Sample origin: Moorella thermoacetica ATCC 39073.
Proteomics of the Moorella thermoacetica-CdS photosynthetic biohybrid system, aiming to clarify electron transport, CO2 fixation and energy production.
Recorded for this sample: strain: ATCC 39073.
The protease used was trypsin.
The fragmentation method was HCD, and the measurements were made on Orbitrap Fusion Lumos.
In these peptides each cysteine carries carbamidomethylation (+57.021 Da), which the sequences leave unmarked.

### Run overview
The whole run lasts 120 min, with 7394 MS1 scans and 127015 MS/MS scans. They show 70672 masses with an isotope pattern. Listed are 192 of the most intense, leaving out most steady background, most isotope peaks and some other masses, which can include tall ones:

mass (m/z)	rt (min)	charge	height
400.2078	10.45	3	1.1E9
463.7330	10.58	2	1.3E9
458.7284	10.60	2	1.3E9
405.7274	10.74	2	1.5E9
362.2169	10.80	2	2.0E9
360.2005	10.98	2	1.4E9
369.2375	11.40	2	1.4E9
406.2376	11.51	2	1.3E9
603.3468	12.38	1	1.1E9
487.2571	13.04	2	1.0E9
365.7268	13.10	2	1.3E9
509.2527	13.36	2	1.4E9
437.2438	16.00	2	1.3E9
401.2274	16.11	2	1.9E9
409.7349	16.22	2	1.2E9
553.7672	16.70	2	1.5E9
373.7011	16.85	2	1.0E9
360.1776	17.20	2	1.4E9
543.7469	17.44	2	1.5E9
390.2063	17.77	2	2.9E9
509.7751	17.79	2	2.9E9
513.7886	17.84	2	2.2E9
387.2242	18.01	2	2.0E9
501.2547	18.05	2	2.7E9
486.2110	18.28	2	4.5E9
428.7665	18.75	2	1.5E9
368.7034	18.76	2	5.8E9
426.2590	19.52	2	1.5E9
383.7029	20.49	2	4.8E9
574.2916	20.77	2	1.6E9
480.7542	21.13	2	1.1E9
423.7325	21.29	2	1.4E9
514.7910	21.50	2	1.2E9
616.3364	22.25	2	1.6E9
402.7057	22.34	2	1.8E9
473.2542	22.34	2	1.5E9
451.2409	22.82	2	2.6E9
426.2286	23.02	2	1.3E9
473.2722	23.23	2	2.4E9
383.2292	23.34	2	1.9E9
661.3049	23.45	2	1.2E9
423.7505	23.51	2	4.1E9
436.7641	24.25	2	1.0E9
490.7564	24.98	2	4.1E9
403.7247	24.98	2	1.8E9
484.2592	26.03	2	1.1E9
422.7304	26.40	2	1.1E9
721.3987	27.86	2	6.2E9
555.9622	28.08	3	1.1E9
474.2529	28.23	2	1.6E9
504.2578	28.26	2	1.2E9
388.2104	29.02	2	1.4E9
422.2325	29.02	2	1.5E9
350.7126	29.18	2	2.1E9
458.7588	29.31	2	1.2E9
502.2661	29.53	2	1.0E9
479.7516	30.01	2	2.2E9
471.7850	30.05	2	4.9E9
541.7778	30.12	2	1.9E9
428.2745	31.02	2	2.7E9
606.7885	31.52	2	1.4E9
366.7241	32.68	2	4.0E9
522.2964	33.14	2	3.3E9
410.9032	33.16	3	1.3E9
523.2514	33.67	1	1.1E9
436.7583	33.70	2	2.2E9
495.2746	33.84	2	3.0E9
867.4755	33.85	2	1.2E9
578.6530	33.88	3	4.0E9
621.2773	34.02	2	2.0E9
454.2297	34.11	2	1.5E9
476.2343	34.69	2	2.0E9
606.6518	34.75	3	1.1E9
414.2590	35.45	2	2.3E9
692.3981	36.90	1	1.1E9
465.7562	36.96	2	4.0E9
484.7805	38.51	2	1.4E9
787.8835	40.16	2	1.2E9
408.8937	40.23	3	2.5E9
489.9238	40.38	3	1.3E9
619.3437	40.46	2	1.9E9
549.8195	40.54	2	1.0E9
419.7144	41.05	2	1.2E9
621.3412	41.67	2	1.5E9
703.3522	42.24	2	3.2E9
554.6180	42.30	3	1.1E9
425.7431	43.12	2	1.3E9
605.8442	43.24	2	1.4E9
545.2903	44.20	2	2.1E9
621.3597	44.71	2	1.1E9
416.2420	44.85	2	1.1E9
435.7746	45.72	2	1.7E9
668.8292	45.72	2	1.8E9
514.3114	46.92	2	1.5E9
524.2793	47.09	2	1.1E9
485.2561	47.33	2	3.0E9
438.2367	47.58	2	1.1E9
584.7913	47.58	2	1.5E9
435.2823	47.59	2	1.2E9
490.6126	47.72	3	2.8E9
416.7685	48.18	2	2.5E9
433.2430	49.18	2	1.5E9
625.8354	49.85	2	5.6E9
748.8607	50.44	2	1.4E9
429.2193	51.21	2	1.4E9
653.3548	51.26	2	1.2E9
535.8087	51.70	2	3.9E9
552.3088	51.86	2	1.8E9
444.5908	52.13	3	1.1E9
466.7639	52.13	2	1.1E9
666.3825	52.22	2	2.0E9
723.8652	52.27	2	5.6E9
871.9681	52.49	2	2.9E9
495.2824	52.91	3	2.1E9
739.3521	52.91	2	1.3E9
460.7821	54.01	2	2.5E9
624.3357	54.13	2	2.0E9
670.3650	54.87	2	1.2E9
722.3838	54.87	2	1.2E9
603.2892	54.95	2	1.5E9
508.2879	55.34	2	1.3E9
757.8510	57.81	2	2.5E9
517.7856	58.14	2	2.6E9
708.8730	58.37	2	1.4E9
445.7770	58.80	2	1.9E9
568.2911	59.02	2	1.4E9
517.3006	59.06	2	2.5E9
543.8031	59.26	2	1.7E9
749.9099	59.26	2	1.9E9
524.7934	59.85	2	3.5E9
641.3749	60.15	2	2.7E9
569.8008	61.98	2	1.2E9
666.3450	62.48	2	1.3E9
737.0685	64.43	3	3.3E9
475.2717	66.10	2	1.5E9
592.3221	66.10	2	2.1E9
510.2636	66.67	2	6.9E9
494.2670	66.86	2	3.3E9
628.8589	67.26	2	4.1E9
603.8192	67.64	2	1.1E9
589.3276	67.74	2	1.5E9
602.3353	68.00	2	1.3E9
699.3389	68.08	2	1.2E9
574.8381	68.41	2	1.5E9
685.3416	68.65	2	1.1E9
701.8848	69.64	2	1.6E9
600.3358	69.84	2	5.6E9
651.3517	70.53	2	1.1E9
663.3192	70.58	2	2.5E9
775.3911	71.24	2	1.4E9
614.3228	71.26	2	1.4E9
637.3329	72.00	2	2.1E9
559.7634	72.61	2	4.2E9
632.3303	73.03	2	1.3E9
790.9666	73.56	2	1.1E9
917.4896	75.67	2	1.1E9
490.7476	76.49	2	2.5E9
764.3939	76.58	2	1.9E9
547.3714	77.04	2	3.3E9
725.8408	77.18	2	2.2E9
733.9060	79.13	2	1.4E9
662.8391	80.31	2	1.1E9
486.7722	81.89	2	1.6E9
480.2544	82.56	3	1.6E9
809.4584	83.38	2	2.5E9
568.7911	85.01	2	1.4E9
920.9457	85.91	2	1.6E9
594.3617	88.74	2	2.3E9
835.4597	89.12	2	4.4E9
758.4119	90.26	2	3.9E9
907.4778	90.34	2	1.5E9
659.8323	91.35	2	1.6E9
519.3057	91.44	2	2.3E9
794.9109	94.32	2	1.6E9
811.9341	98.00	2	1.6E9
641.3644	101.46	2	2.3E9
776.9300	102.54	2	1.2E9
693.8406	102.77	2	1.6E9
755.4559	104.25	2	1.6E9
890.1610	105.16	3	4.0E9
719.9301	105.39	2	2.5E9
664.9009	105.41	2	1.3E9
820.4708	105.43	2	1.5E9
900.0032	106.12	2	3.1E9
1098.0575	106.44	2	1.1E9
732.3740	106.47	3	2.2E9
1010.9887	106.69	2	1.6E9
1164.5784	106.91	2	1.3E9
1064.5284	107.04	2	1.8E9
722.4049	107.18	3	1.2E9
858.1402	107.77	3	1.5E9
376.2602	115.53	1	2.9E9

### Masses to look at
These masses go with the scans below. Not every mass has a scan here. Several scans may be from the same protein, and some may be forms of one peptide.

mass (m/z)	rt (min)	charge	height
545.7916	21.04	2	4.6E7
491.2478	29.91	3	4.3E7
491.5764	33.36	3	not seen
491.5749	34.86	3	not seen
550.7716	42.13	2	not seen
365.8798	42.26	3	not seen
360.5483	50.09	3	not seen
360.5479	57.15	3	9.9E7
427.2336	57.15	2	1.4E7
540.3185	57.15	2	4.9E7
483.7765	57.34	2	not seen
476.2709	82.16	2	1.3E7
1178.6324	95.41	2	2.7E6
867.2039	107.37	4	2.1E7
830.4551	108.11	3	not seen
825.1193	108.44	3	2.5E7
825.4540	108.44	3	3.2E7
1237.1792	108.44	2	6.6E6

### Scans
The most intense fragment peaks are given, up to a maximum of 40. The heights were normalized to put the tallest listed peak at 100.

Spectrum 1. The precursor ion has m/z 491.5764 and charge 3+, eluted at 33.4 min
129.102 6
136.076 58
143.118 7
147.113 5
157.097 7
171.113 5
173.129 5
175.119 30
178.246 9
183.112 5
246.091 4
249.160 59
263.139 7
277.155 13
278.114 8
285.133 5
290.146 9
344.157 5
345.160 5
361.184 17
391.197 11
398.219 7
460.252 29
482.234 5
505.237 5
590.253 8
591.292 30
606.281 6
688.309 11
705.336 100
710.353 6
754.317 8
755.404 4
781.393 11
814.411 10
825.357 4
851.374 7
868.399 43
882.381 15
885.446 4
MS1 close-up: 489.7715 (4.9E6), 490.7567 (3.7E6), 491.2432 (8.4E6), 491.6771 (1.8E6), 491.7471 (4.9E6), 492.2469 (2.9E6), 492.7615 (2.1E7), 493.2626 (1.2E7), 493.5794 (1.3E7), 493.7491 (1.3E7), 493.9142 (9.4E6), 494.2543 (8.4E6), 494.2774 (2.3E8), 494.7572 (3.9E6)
Peaks accounted for: 175.119 y1, 285.133 b2, 345.160 y6-H2O++, 391.197 y3, 398.219 b3, 505.237 y4, 606.281 y5
Matches:
1. FHLPAAETTNN[Deamidated]TR, 40%
2. FHLPAAETTN[Deamidated]NTR, 20%
3. something unlisted, 40%
The peaks do not settle the modification site.
Source protein: Chemotaxis protein CheW (Moth_0741, Q2RKI0), if the peptide is right

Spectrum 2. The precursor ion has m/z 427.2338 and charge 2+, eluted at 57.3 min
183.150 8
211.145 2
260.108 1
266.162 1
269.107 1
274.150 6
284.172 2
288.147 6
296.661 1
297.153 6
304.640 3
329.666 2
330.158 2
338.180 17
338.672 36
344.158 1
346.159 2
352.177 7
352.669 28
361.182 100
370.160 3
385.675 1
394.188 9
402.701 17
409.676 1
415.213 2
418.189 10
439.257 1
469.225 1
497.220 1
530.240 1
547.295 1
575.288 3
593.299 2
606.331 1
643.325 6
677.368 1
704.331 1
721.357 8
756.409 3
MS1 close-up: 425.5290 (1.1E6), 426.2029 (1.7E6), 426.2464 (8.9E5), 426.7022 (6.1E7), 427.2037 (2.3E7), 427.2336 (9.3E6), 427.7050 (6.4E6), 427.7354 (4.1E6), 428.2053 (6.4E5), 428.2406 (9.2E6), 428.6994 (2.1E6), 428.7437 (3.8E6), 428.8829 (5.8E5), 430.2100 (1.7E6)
Peaks accounted for: 183.150 a2, 211.145 b2, 266.162 y2-H2O, 284.172 y2, 415.213 y3, 439.257 b4, 530.240 y4, 643.325 y5, 756.409 y6
Matches:
1. PILDMHK, 85%
2. something unlisted, 15%
Source protein: Chemotaxis protein CheW (Moth_0741, Q2RKI0)

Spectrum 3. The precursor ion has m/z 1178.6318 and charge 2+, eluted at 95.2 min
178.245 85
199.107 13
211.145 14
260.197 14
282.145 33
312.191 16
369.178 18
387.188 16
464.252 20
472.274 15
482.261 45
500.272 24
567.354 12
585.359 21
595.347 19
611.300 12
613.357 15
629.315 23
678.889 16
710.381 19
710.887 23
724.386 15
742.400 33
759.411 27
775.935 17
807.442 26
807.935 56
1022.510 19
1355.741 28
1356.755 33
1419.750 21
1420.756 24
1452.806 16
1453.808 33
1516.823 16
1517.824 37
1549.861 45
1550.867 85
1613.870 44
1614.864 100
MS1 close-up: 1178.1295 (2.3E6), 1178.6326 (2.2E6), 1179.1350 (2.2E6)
Peaks accounted for: 211.145 b2, 260.197 y2, 312.191 b3, 387.188 internal PTTS, 472.274 a5, 482.261 b5-H2O, 500.272 b5, 585.359 a6, 595.347 b6-H2O, 613.357 b6, 629.315 internal PTTSIE, 710.381 y13++, 710.887 y13++ isotope, 724.386 b7-H2O, 742.400 b7, 807.442 y15++, 1419.750 y13, 1420.756 y13 isotope, 1452.806 y14-CH4SO, 1453.808 y14-CH4SO isotope, 1516.823 y14, 1517.824 y14 isotope, 1549.861 y15-CH4SO, 1550.867 y15-CH4SO isotope, 1613.870 y15, 1614.864 y15 isotope
Matches:
1. LPTTSIEPPPPM[Oxidation]ISGIDVAYLK picked at isotope +1, 90%
Source protein: Chemotaxis protein CheW (Moth_0741, Q2RKI0)

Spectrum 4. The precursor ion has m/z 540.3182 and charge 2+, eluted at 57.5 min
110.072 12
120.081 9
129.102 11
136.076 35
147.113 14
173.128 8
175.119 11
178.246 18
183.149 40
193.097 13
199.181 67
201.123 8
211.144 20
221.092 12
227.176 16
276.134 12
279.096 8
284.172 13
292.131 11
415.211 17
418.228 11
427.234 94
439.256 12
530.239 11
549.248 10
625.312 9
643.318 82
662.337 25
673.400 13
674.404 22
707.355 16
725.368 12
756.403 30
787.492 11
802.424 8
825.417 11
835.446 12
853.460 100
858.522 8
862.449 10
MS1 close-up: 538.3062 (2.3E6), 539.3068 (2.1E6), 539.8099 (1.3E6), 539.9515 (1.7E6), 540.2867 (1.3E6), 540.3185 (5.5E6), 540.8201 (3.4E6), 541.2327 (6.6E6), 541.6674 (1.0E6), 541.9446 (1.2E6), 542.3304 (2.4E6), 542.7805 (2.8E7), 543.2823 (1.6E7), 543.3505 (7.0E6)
Relative to scan 2, this peptide measures about 226.17 Da heavier. The two peak together, so the shorter may have broken off the longer in the ion source. The peaks in common include scan 2's y2, y3, y4, y5 and y6.
Peaks accounted for: 110.072 imm H, 129.102 y1-H2O, 147.113 y1, 183.149 internal IP-CO, 199.181 a2, 211.144 internal IP, 227.176 b2, 284.172 y2, 415.211 y3, 418.228 y7-H2O++, 427.234 y7++, 439.256 internal PILD, 530.239 y4, 625.312 y5-H2O, 643.318 y5, 707.355 internal PILDMH, 756.403 y6, 835.446 y7-H2O, 853.460 y7
Matches:
1. IIPILDMHK, 99%
Source protein: Chemotaxis protein CheW (Moth_0741, Q2RKI0)

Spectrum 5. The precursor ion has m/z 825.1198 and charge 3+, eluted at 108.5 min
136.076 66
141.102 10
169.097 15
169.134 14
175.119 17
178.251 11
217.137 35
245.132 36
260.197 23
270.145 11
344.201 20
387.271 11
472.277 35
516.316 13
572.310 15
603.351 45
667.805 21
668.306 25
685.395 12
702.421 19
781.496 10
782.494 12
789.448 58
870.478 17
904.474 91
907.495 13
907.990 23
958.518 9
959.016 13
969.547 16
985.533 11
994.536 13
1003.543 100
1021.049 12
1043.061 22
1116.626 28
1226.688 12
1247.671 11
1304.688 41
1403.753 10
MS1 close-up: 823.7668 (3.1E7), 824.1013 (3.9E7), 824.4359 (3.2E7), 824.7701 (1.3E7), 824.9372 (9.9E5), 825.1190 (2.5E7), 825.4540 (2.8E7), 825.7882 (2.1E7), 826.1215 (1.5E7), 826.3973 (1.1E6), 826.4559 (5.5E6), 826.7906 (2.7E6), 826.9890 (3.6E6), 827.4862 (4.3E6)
Peaks accounted for: 175.119 y1, 217.137 a2, 245.132 b2, 344.201 b3, 387.271 y3, 516.316 y4, 572.310 b5, 603.351 y5, 685.395 b6, 702.421 y6, 789.448 y7, 870.478 b8, 904.474 y8, 969.547 b9, 985.533 y9-H2O, 1003.543 y9, 1116.626 y10, 1226.688 b12, 1247.671 y11, 1304.688 y12, 1403.753 y13
Matches:
1. IMVVELGQVTVGMIVDSVSEVLR, 99%
Source protein: Chemotaxis protein CheW (Moth_0741, Q2RKI0)

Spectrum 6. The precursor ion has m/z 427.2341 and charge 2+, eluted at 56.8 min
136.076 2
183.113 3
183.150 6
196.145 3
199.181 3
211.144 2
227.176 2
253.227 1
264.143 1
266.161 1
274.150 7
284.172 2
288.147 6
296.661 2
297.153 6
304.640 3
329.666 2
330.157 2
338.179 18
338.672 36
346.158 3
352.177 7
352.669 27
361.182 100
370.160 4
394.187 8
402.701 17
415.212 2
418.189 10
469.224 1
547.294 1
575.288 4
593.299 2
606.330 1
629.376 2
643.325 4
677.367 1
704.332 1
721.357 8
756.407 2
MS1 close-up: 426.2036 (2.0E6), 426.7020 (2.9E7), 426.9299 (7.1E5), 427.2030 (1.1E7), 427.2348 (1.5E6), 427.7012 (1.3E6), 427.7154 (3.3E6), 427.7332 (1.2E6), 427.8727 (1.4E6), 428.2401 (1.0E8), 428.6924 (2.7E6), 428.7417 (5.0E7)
Peaks accounted for: 183.150 a2, 211.144 b2, 266.161 y2-H2O, 284.172 y2, 415.212 y3, 643.325 y5, 756.407 y6
Matches:
1. PILDMHK, 40%
2. something unlisted, 60%
Source protein: Chemotaxis protein CheW (Moth_0741, Q2RKI0), if the peptide is right

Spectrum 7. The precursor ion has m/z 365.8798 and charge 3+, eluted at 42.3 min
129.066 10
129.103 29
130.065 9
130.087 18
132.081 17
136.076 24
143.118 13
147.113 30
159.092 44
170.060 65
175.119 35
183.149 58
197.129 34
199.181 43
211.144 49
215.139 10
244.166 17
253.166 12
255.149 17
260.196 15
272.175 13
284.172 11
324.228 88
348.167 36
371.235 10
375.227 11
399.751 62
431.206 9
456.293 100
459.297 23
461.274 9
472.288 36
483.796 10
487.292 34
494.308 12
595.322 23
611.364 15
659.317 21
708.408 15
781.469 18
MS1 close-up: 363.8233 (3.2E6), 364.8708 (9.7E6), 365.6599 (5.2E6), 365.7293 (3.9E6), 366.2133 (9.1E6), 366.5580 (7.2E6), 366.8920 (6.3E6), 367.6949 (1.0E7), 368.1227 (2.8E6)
Compared with scan 4, the neutral mass is about 16.00 Da heavier. The peaks in common include that scan's y1 and y2. Moved by the same mass: that scan's y3 to 431.206, y5 to 659.317.
Peaks accounted for: 129.103 y1-H2O, 130.087 y1-NH3, 147.113 y1, 199.181 a2, 284.172 y2, 324.228 b3, 431.206 y3, 595.322 y5-CH4SO, 659.317 y5, 708.408 y6-CH4SO
Matches:
1. IIPILDM[Oxidation]HK, 98%
Source protein: Chemotaxis protein CheW (Moth_0741, Q2RKI0)

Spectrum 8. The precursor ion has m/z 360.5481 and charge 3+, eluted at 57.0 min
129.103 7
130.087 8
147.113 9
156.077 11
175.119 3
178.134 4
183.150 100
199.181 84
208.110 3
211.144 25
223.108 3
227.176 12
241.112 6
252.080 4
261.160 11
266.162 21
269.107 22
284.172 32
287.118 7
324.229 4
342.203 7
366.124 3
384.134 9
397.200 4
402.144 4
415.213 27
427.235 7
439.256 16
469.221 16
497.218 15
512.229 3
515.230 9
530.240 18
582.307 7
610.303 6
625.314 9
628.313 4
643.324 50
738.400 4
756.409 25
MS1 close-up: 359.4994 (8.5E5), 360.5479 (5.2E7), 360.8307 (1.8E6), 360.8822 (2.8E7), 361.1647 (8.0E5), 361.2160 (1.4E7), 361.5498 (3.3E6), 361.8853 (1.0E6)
The same neutral mass as scan 4, at another charge. The peaks in common include that scan's b2, y1, y2, y3, y4, y5, y6 and y7++.
Peaks accounted for: 129.103 y1-H2O, 130.087 y1-NH3, 147.113 y1, 183.150 internal IP-CO, 199.181 a2, 208.110 y3++, 211.144 internal IP, 227.176 b2, 241.112 internal MH-CO, 266.162 y2-H2O, 269.107 internal MH, 284.172 y2, 324.229 b3, 342.203 internal ILD, 384.134 internal DMH, 397.200 y3-H2O, 415.213 y3, 427.235 y7++, 439.256 internal PILD, 497.218 internal LDMH, 512.229 y4-H2O, 530.240 y4, 625.314 y5-H2O, 643.324 y5, 738.400 y6-H2O, 756.409 y6
Matches:
1. IIPILDMHK, 99%
Source protein: Chemotaxis protein CheW (Moth_0741, Q2RKI0)

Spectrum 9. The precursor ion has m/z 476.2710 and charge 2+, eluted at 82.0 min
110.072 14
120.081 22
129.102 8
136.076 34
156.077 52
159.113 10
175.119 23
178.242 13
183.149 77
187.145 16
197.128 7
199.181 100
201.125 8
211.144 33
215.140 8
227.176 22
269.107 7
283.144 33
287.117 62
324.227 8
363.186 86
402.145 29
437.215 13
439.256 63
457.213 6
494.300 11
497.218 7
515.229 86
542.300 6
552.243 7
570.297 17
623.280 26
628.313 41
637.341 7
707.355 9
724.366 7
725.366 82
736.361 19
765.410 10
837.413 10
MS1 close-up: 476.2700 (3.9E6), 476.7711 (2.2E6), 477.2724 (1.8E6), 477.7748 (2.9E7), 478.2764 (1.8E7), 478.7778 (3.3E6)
Compared with scan 4, the neutral mass is about 128.09 Da lighter. The peaks in common include scan 4's b2. Shifted by that mass: that scan's y2 to 156.077 (y1 here), y3 to 287.117 (y2 here), y4 to 402.145 (y3 here), y5 to 515.229 (y4 here), y6 to 628.313 (y5 here).
Peaks accounted for: 110.072 imm H, 156.077 y1, 183.149 internal IP-CO, 199.181 a2, 211.144 internal IP, 227.176 b2, 269.107 y2-H2O, 287.117 y2, 324.227 b3, 363.186 y6++, 402.145 y3, 439.256 internal PILD, 497.218 y4-H2O, 515.229 y4, 570.297 internal PILDM, 628.313 y5, 707.355 y6-H2O, 725.366 y6
Matches:
1. IIPILDMH, 99%
Source protein: Chemotaxis protein CheW (Moth_0741, Q2RKI0)

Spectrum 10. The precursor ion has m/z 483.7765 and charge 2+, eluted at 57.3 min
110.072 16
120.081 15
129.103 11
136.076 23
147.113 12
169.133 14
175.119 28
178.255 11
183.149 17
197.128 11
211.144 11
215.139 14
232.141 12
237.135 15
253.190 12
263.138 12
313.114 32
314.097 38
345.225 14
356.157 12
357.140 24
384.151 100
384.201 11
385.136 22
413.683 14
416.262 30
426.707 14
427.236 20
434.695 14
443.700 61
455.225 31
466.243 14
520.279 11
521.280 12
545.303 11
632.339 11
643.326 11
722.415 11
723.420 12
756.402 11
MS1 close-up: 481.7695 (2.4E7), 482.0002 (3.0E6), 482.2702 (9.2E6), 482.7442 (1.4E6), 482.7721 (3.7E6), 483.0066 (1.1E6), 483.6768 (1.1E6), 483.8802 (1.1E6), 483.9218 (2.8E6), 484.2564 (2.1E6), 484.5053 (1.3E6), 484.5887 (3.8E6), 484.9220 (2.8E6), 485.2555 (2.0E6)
Relative to scan 4, the neutral mass is about 113.08 Da lighter. Shared peaks include scan 4's y1, y5, y6 and y7++.
Peaks accounted for: 110.072 imm H, 129.103 y1-H2O, 147.113 y1, 183.149 a2, 211.144 b2, 427.236 y7++, 643.326 y5, 756.402 y6
Matches:
1. IPILDMHK, 70%
2. something unlisted, 30%
Source protein: Chemotaxis protein CheW (Moth_0741, Q2RKI0), if the peptide is right

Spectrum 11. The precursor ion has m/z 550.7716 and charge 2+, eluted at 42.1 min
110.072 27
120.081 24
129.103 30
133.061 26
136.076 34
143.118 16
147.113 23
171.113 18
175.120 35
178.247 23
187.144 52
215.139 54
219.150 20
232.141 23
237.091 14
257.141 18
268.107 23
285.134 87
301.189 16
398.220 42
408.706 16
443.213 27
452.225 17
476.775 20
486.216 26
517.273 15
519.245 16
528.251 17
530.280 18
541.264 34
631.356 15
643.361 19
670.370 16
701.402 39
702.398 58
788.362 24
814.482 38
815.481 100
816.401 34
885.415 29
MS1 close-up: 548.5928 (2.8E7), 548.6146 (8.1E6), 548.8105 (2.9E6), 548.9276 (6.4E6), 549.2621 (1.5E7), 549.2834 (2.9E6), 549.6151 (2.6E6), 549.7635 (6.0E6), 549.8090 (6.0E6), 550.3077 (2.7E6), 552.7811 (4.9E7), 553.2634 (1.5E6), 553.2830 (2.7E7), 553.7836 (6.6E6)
Peaks accounted for: 110.072 imm H, 120.081 imm F, 133.061 y1, 257.141 a2, 285.134 b2, 398.220 b3, 816.401 y8
Matches:
1. FHLPAAETTN, 25%
2. something unlisted, 75%
Source protein: Chemotaxis protein CheW (Moth_0741, Q2RKI0), if the peptide is right

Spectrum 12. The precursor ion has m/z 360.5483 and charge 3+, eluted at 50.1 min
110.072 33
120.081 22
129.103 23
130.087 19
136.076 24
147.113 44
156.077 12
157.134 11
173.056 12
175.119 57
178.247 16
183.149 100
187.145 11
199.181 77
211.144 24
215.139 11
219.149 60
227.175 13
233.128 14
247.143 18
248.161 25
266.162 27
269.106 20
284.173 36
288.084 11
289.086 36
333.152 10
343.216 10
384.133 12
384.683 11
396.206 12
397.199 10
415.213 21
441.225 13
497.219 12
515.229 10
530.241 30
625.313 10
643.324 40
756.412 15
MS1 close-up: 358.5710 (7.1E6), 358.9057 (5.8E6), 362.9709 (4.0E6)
Same precursor as scan 8, but 7 min earlier. The peaks in common include scan 8's b2, y1, y2, y3, y4, y5 and y6.
Peaks accounted for: 110.072 imm H, 129.103 y1-H2O, 130.087 y1-NH3, 147.113 y1, 199.181 a2, 227.175 b2, 266.162 y2-H2O, 284.173 y2, 384.133 internal DMH, 397.199 y3-H2O, 415.213 y3, 497.219 internal LDMH, 530.241 y4, 625.313 y5-H2O, 643.324 y5, 756.412 y6
Matches:
1. IIPILDMHK, 99%
Source protein: Chemotaxis protein CheW (Moth_0741, Q2RKI0)

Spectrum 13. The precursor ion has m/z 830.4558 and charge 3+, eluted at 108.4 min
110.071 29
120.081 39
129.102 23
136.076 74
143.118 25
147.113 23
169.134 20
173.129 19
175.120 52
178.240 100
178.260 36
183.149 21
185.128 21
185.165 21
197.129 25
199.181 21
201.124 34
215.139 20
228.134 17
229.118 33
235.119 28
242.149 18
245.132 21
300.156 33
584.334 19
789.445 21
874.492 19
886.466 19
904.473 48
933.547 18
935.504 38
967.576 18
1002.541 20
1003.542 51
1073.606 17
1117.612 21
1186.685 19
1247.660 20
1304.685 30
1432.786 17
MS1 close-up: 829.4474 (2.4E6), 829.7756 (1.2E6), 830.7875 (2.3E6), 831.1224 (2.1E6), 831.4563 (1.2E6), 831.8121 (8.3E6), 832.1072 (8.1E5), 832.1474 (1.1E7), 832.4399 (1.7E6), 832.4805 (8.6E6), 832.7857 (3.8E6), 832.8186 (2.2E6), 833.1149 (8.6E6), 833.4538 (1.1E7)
Compared with scan 5, the neutral mass is about 16.01 Da heavier. Recurring here: that scan's y1, y7, y8, y9, y11 and y12. Moved by the same mass: scan 5's b8 to 886.466.
Peaks accounted for: 175.120 y1, 197.129 b2-CH4SO, 300.156 internal ELG, 789.445 y7, 886.466 b8, 904.473 y8, 1003.542 y9, 1247.660 y11, 1304.685 y12
Matches:
1. IM[Oxidation]VVELGQVTVGMIVDSVSEVLR, 85%
2. something unlisted, 15%
Source protein: Chemotaxis protein CheW (Moth_0741, Q2RKI0)

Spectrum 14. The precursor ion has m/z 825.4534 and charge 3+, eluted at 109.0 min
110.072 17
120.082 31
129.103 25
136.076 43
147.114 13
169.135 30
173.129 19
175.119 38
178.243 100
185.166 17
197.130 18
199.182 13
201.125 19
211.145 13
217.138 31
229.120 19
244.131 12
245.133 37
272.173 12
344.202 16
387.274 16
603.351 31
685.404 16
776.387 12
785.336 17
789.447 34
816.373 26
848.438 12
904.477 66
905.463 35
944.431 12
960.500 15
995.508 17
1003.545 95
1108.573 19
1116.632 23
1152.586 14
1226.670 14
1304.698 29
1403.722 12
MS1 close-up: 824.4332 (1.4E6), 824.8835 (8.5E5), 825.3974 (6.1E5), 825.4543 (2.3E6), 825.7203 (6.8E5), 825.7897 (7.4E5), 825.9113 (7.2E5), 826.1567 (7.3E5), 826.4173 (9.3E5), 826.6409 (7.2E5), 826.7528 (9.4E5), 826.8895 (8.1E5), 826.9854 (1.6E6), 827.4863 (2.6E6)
Peaks accounted for: 173.129 internal VT-CO, 175.119 y1, 201.125 internal VT, 217.138 a2, 229.120 internal VE, 245.133 b2, 344.202 b3, 387.274 y3, 603.351 y5, 685.404 b6, 789.447 y7, 904.477 y8, 1003.545 y9, 1116.632 y10, 1226.670 b12, 1304.698 y12
Matches:
1. IMVVELGQVTVGMIVDSVSEVLR picked at isotope +1, 99%
Source protein: Chemotaxis protein CheW (Moth_0741, Q2RKI0)

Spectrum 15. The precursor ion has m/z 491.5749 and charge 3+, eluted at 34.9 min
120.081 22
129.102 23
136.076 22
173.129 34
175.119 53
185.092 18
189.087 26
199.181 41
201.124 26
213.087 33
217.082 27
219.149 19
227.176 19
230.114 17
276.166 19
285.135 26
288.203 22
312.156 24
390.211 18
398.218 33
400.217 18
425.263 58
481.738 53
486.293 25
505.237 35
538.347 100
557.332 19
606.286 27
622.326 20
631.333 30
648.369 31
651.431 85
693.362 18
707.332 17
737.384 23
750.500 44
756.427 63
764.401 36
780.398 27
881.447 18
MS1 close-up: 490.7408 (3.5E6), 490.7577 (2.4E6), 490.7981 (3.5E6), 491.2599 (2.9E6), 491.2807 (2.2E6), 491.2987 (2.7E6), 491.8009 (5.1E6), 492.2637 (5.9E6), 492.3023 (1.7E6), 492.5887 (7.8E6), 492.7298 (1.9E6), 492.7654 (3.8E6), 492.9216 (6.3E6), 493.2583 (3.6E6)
Peaks accounted for: 120.081 imm F, 175.119 y1, 276.166 y2, 285.135 b2, 390.211 y3, 398.218 b3, 505.237 y4, 606.286 y5, 707.332 y6
Matches:
1. FHLPAAETTN[Deamidated]NTR, 90%
2. FHLPAAETTNN[Deamidated]TR, 5%
The peaks do not settle the modification site.
Source protein: Chemotaxis protein CheW (Moth_0741, Q2RKI0)

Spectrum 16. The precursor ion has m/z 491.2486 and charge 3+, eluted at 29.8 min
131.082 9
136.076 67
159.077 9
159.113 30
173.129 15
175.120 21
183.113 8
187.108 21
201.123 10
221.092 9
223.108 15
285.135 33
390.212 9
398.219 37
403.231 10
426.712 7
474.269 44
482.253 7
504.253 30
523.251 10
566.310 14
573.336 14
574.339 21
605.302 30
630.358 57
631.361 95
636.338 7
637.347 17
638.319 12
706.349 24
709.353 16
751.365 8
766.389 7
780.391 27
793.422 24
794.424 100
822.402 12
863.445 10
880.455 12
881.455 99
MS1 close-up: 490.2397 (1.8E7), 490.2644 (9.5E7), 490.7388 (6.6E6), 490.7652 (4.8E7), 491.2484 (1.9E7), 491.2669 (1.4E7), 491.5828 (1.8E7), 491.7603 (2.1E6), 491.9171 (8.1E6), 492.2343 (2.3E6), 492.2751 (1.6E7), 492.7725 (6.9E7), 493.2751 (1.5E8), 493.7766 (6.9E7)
Relative to scan 15, this peptide measures about 0.98 Da lighter. Shared peaks include scan 15's b2, b3, y1 and y3. Shifted by that mass: scan 15's y4 to 504.253, y5 to 605.302, y6 to 706.349.
Peaks accounted for: 175.120 y1, 285.135 b2, 390.212 y3, 398.219 b3, 504.253 y4, 566.310 b5, 605.302 y5, 637.347 b6, 706.349 y6, 766.389 b7
Matches:
1. FHLPAAETTNNTR, 99%
Source protein: Chemotaxis protein CheW (Moth_0741, Q2RKI0)
Another precursor seems to contribute: VSYGVAVER/2 at m/z 490.26, with 187.108 b2, 403.231 y3, 474.269 y4, 573.336 y5, 630.358 y6, 793.422 y7, 880.455 y8

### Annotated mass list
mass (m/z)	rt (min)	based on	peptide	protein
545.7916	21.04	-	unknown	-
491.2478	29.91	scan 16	FHLPAAETTNNTR	Chemotaxis protein CheW (Q2RKI0)
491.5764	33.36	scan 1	FHLPAAETTNN[Deamidated]TR (only a guess)	Chemotaxis protein CheW (Q2RKI0), if the peptide is right
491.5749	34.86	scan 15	FHLPAAETTN[Deamidated]NTR (site uncertain)	Chemotaxis protein CheW (Q2RKI0)
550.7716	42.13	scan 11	FHLPAAETTN (only a guess)	Chemotaxis protein CheW (Q2RKI0), if the peptide is right
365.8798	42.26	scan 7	IIPILDM[Oxidation]HK	Chemotaxis protein CheW (Q2RKI0)
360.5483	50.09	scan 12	IIPILDMHK	Chemotaxis protein CheW (Q2RKI0)
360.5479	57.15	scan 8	IIPILDMHK	Chemotaxis protein CheW (Q2RKI0)
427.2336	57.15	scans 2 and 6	PILDMHK	Chemotaxis protein CheW (Q2RKI0)
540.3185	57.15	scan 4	IIPILDMHK	Chemotaxis protein CheW (Q2RKI0)
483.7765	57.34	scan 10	IPILDMHK (uncertain)	Chemotaxis protein CheW (Q2RKI0), if the peptide is right
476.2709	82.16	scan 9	IIPILDMH	Chemotaxis protein CheW (Q2RKI0)
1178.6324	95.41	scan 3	LPTTSIEPPPPM[Oxidation]ISGIDVAYLK picked at isotope +1	Chemotaxis protein CheW (Q2RKI0)
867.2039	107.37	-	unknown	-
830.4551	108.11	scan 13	IM[Oxidation]VVELGQVTVGMIVDSVSEVLR	Chemotaxis protein CheW (Q2RKI0)
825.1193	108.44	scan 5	IMVVELGQVTVGMIVDSVSEVLR	Chemotaxis protein CheW (Q2RKI0)
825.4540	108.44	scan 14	IMVVELGQVTVGMIVDSVSEVLR picked at isotope +1	Chemotaxis protein CheW (Q2RKI0)
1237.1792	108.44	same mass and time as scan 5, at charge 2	IMVVELGQVTVGMIVDSVSEVLR	Chemotaxis protein CheW (Q2RKI0)

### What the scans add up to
- Scans 2, 3, 4, 5, 7, 8, 9, 12, 13, 14, 15 and 16: 6 peptides of Chemotaxis protein CheW (Moth_0741, Q2RKI0). These scans cover residues 57-65 and 67-124 of its 162 residues. Scans 1, 6, 10 and 11 may belong here too.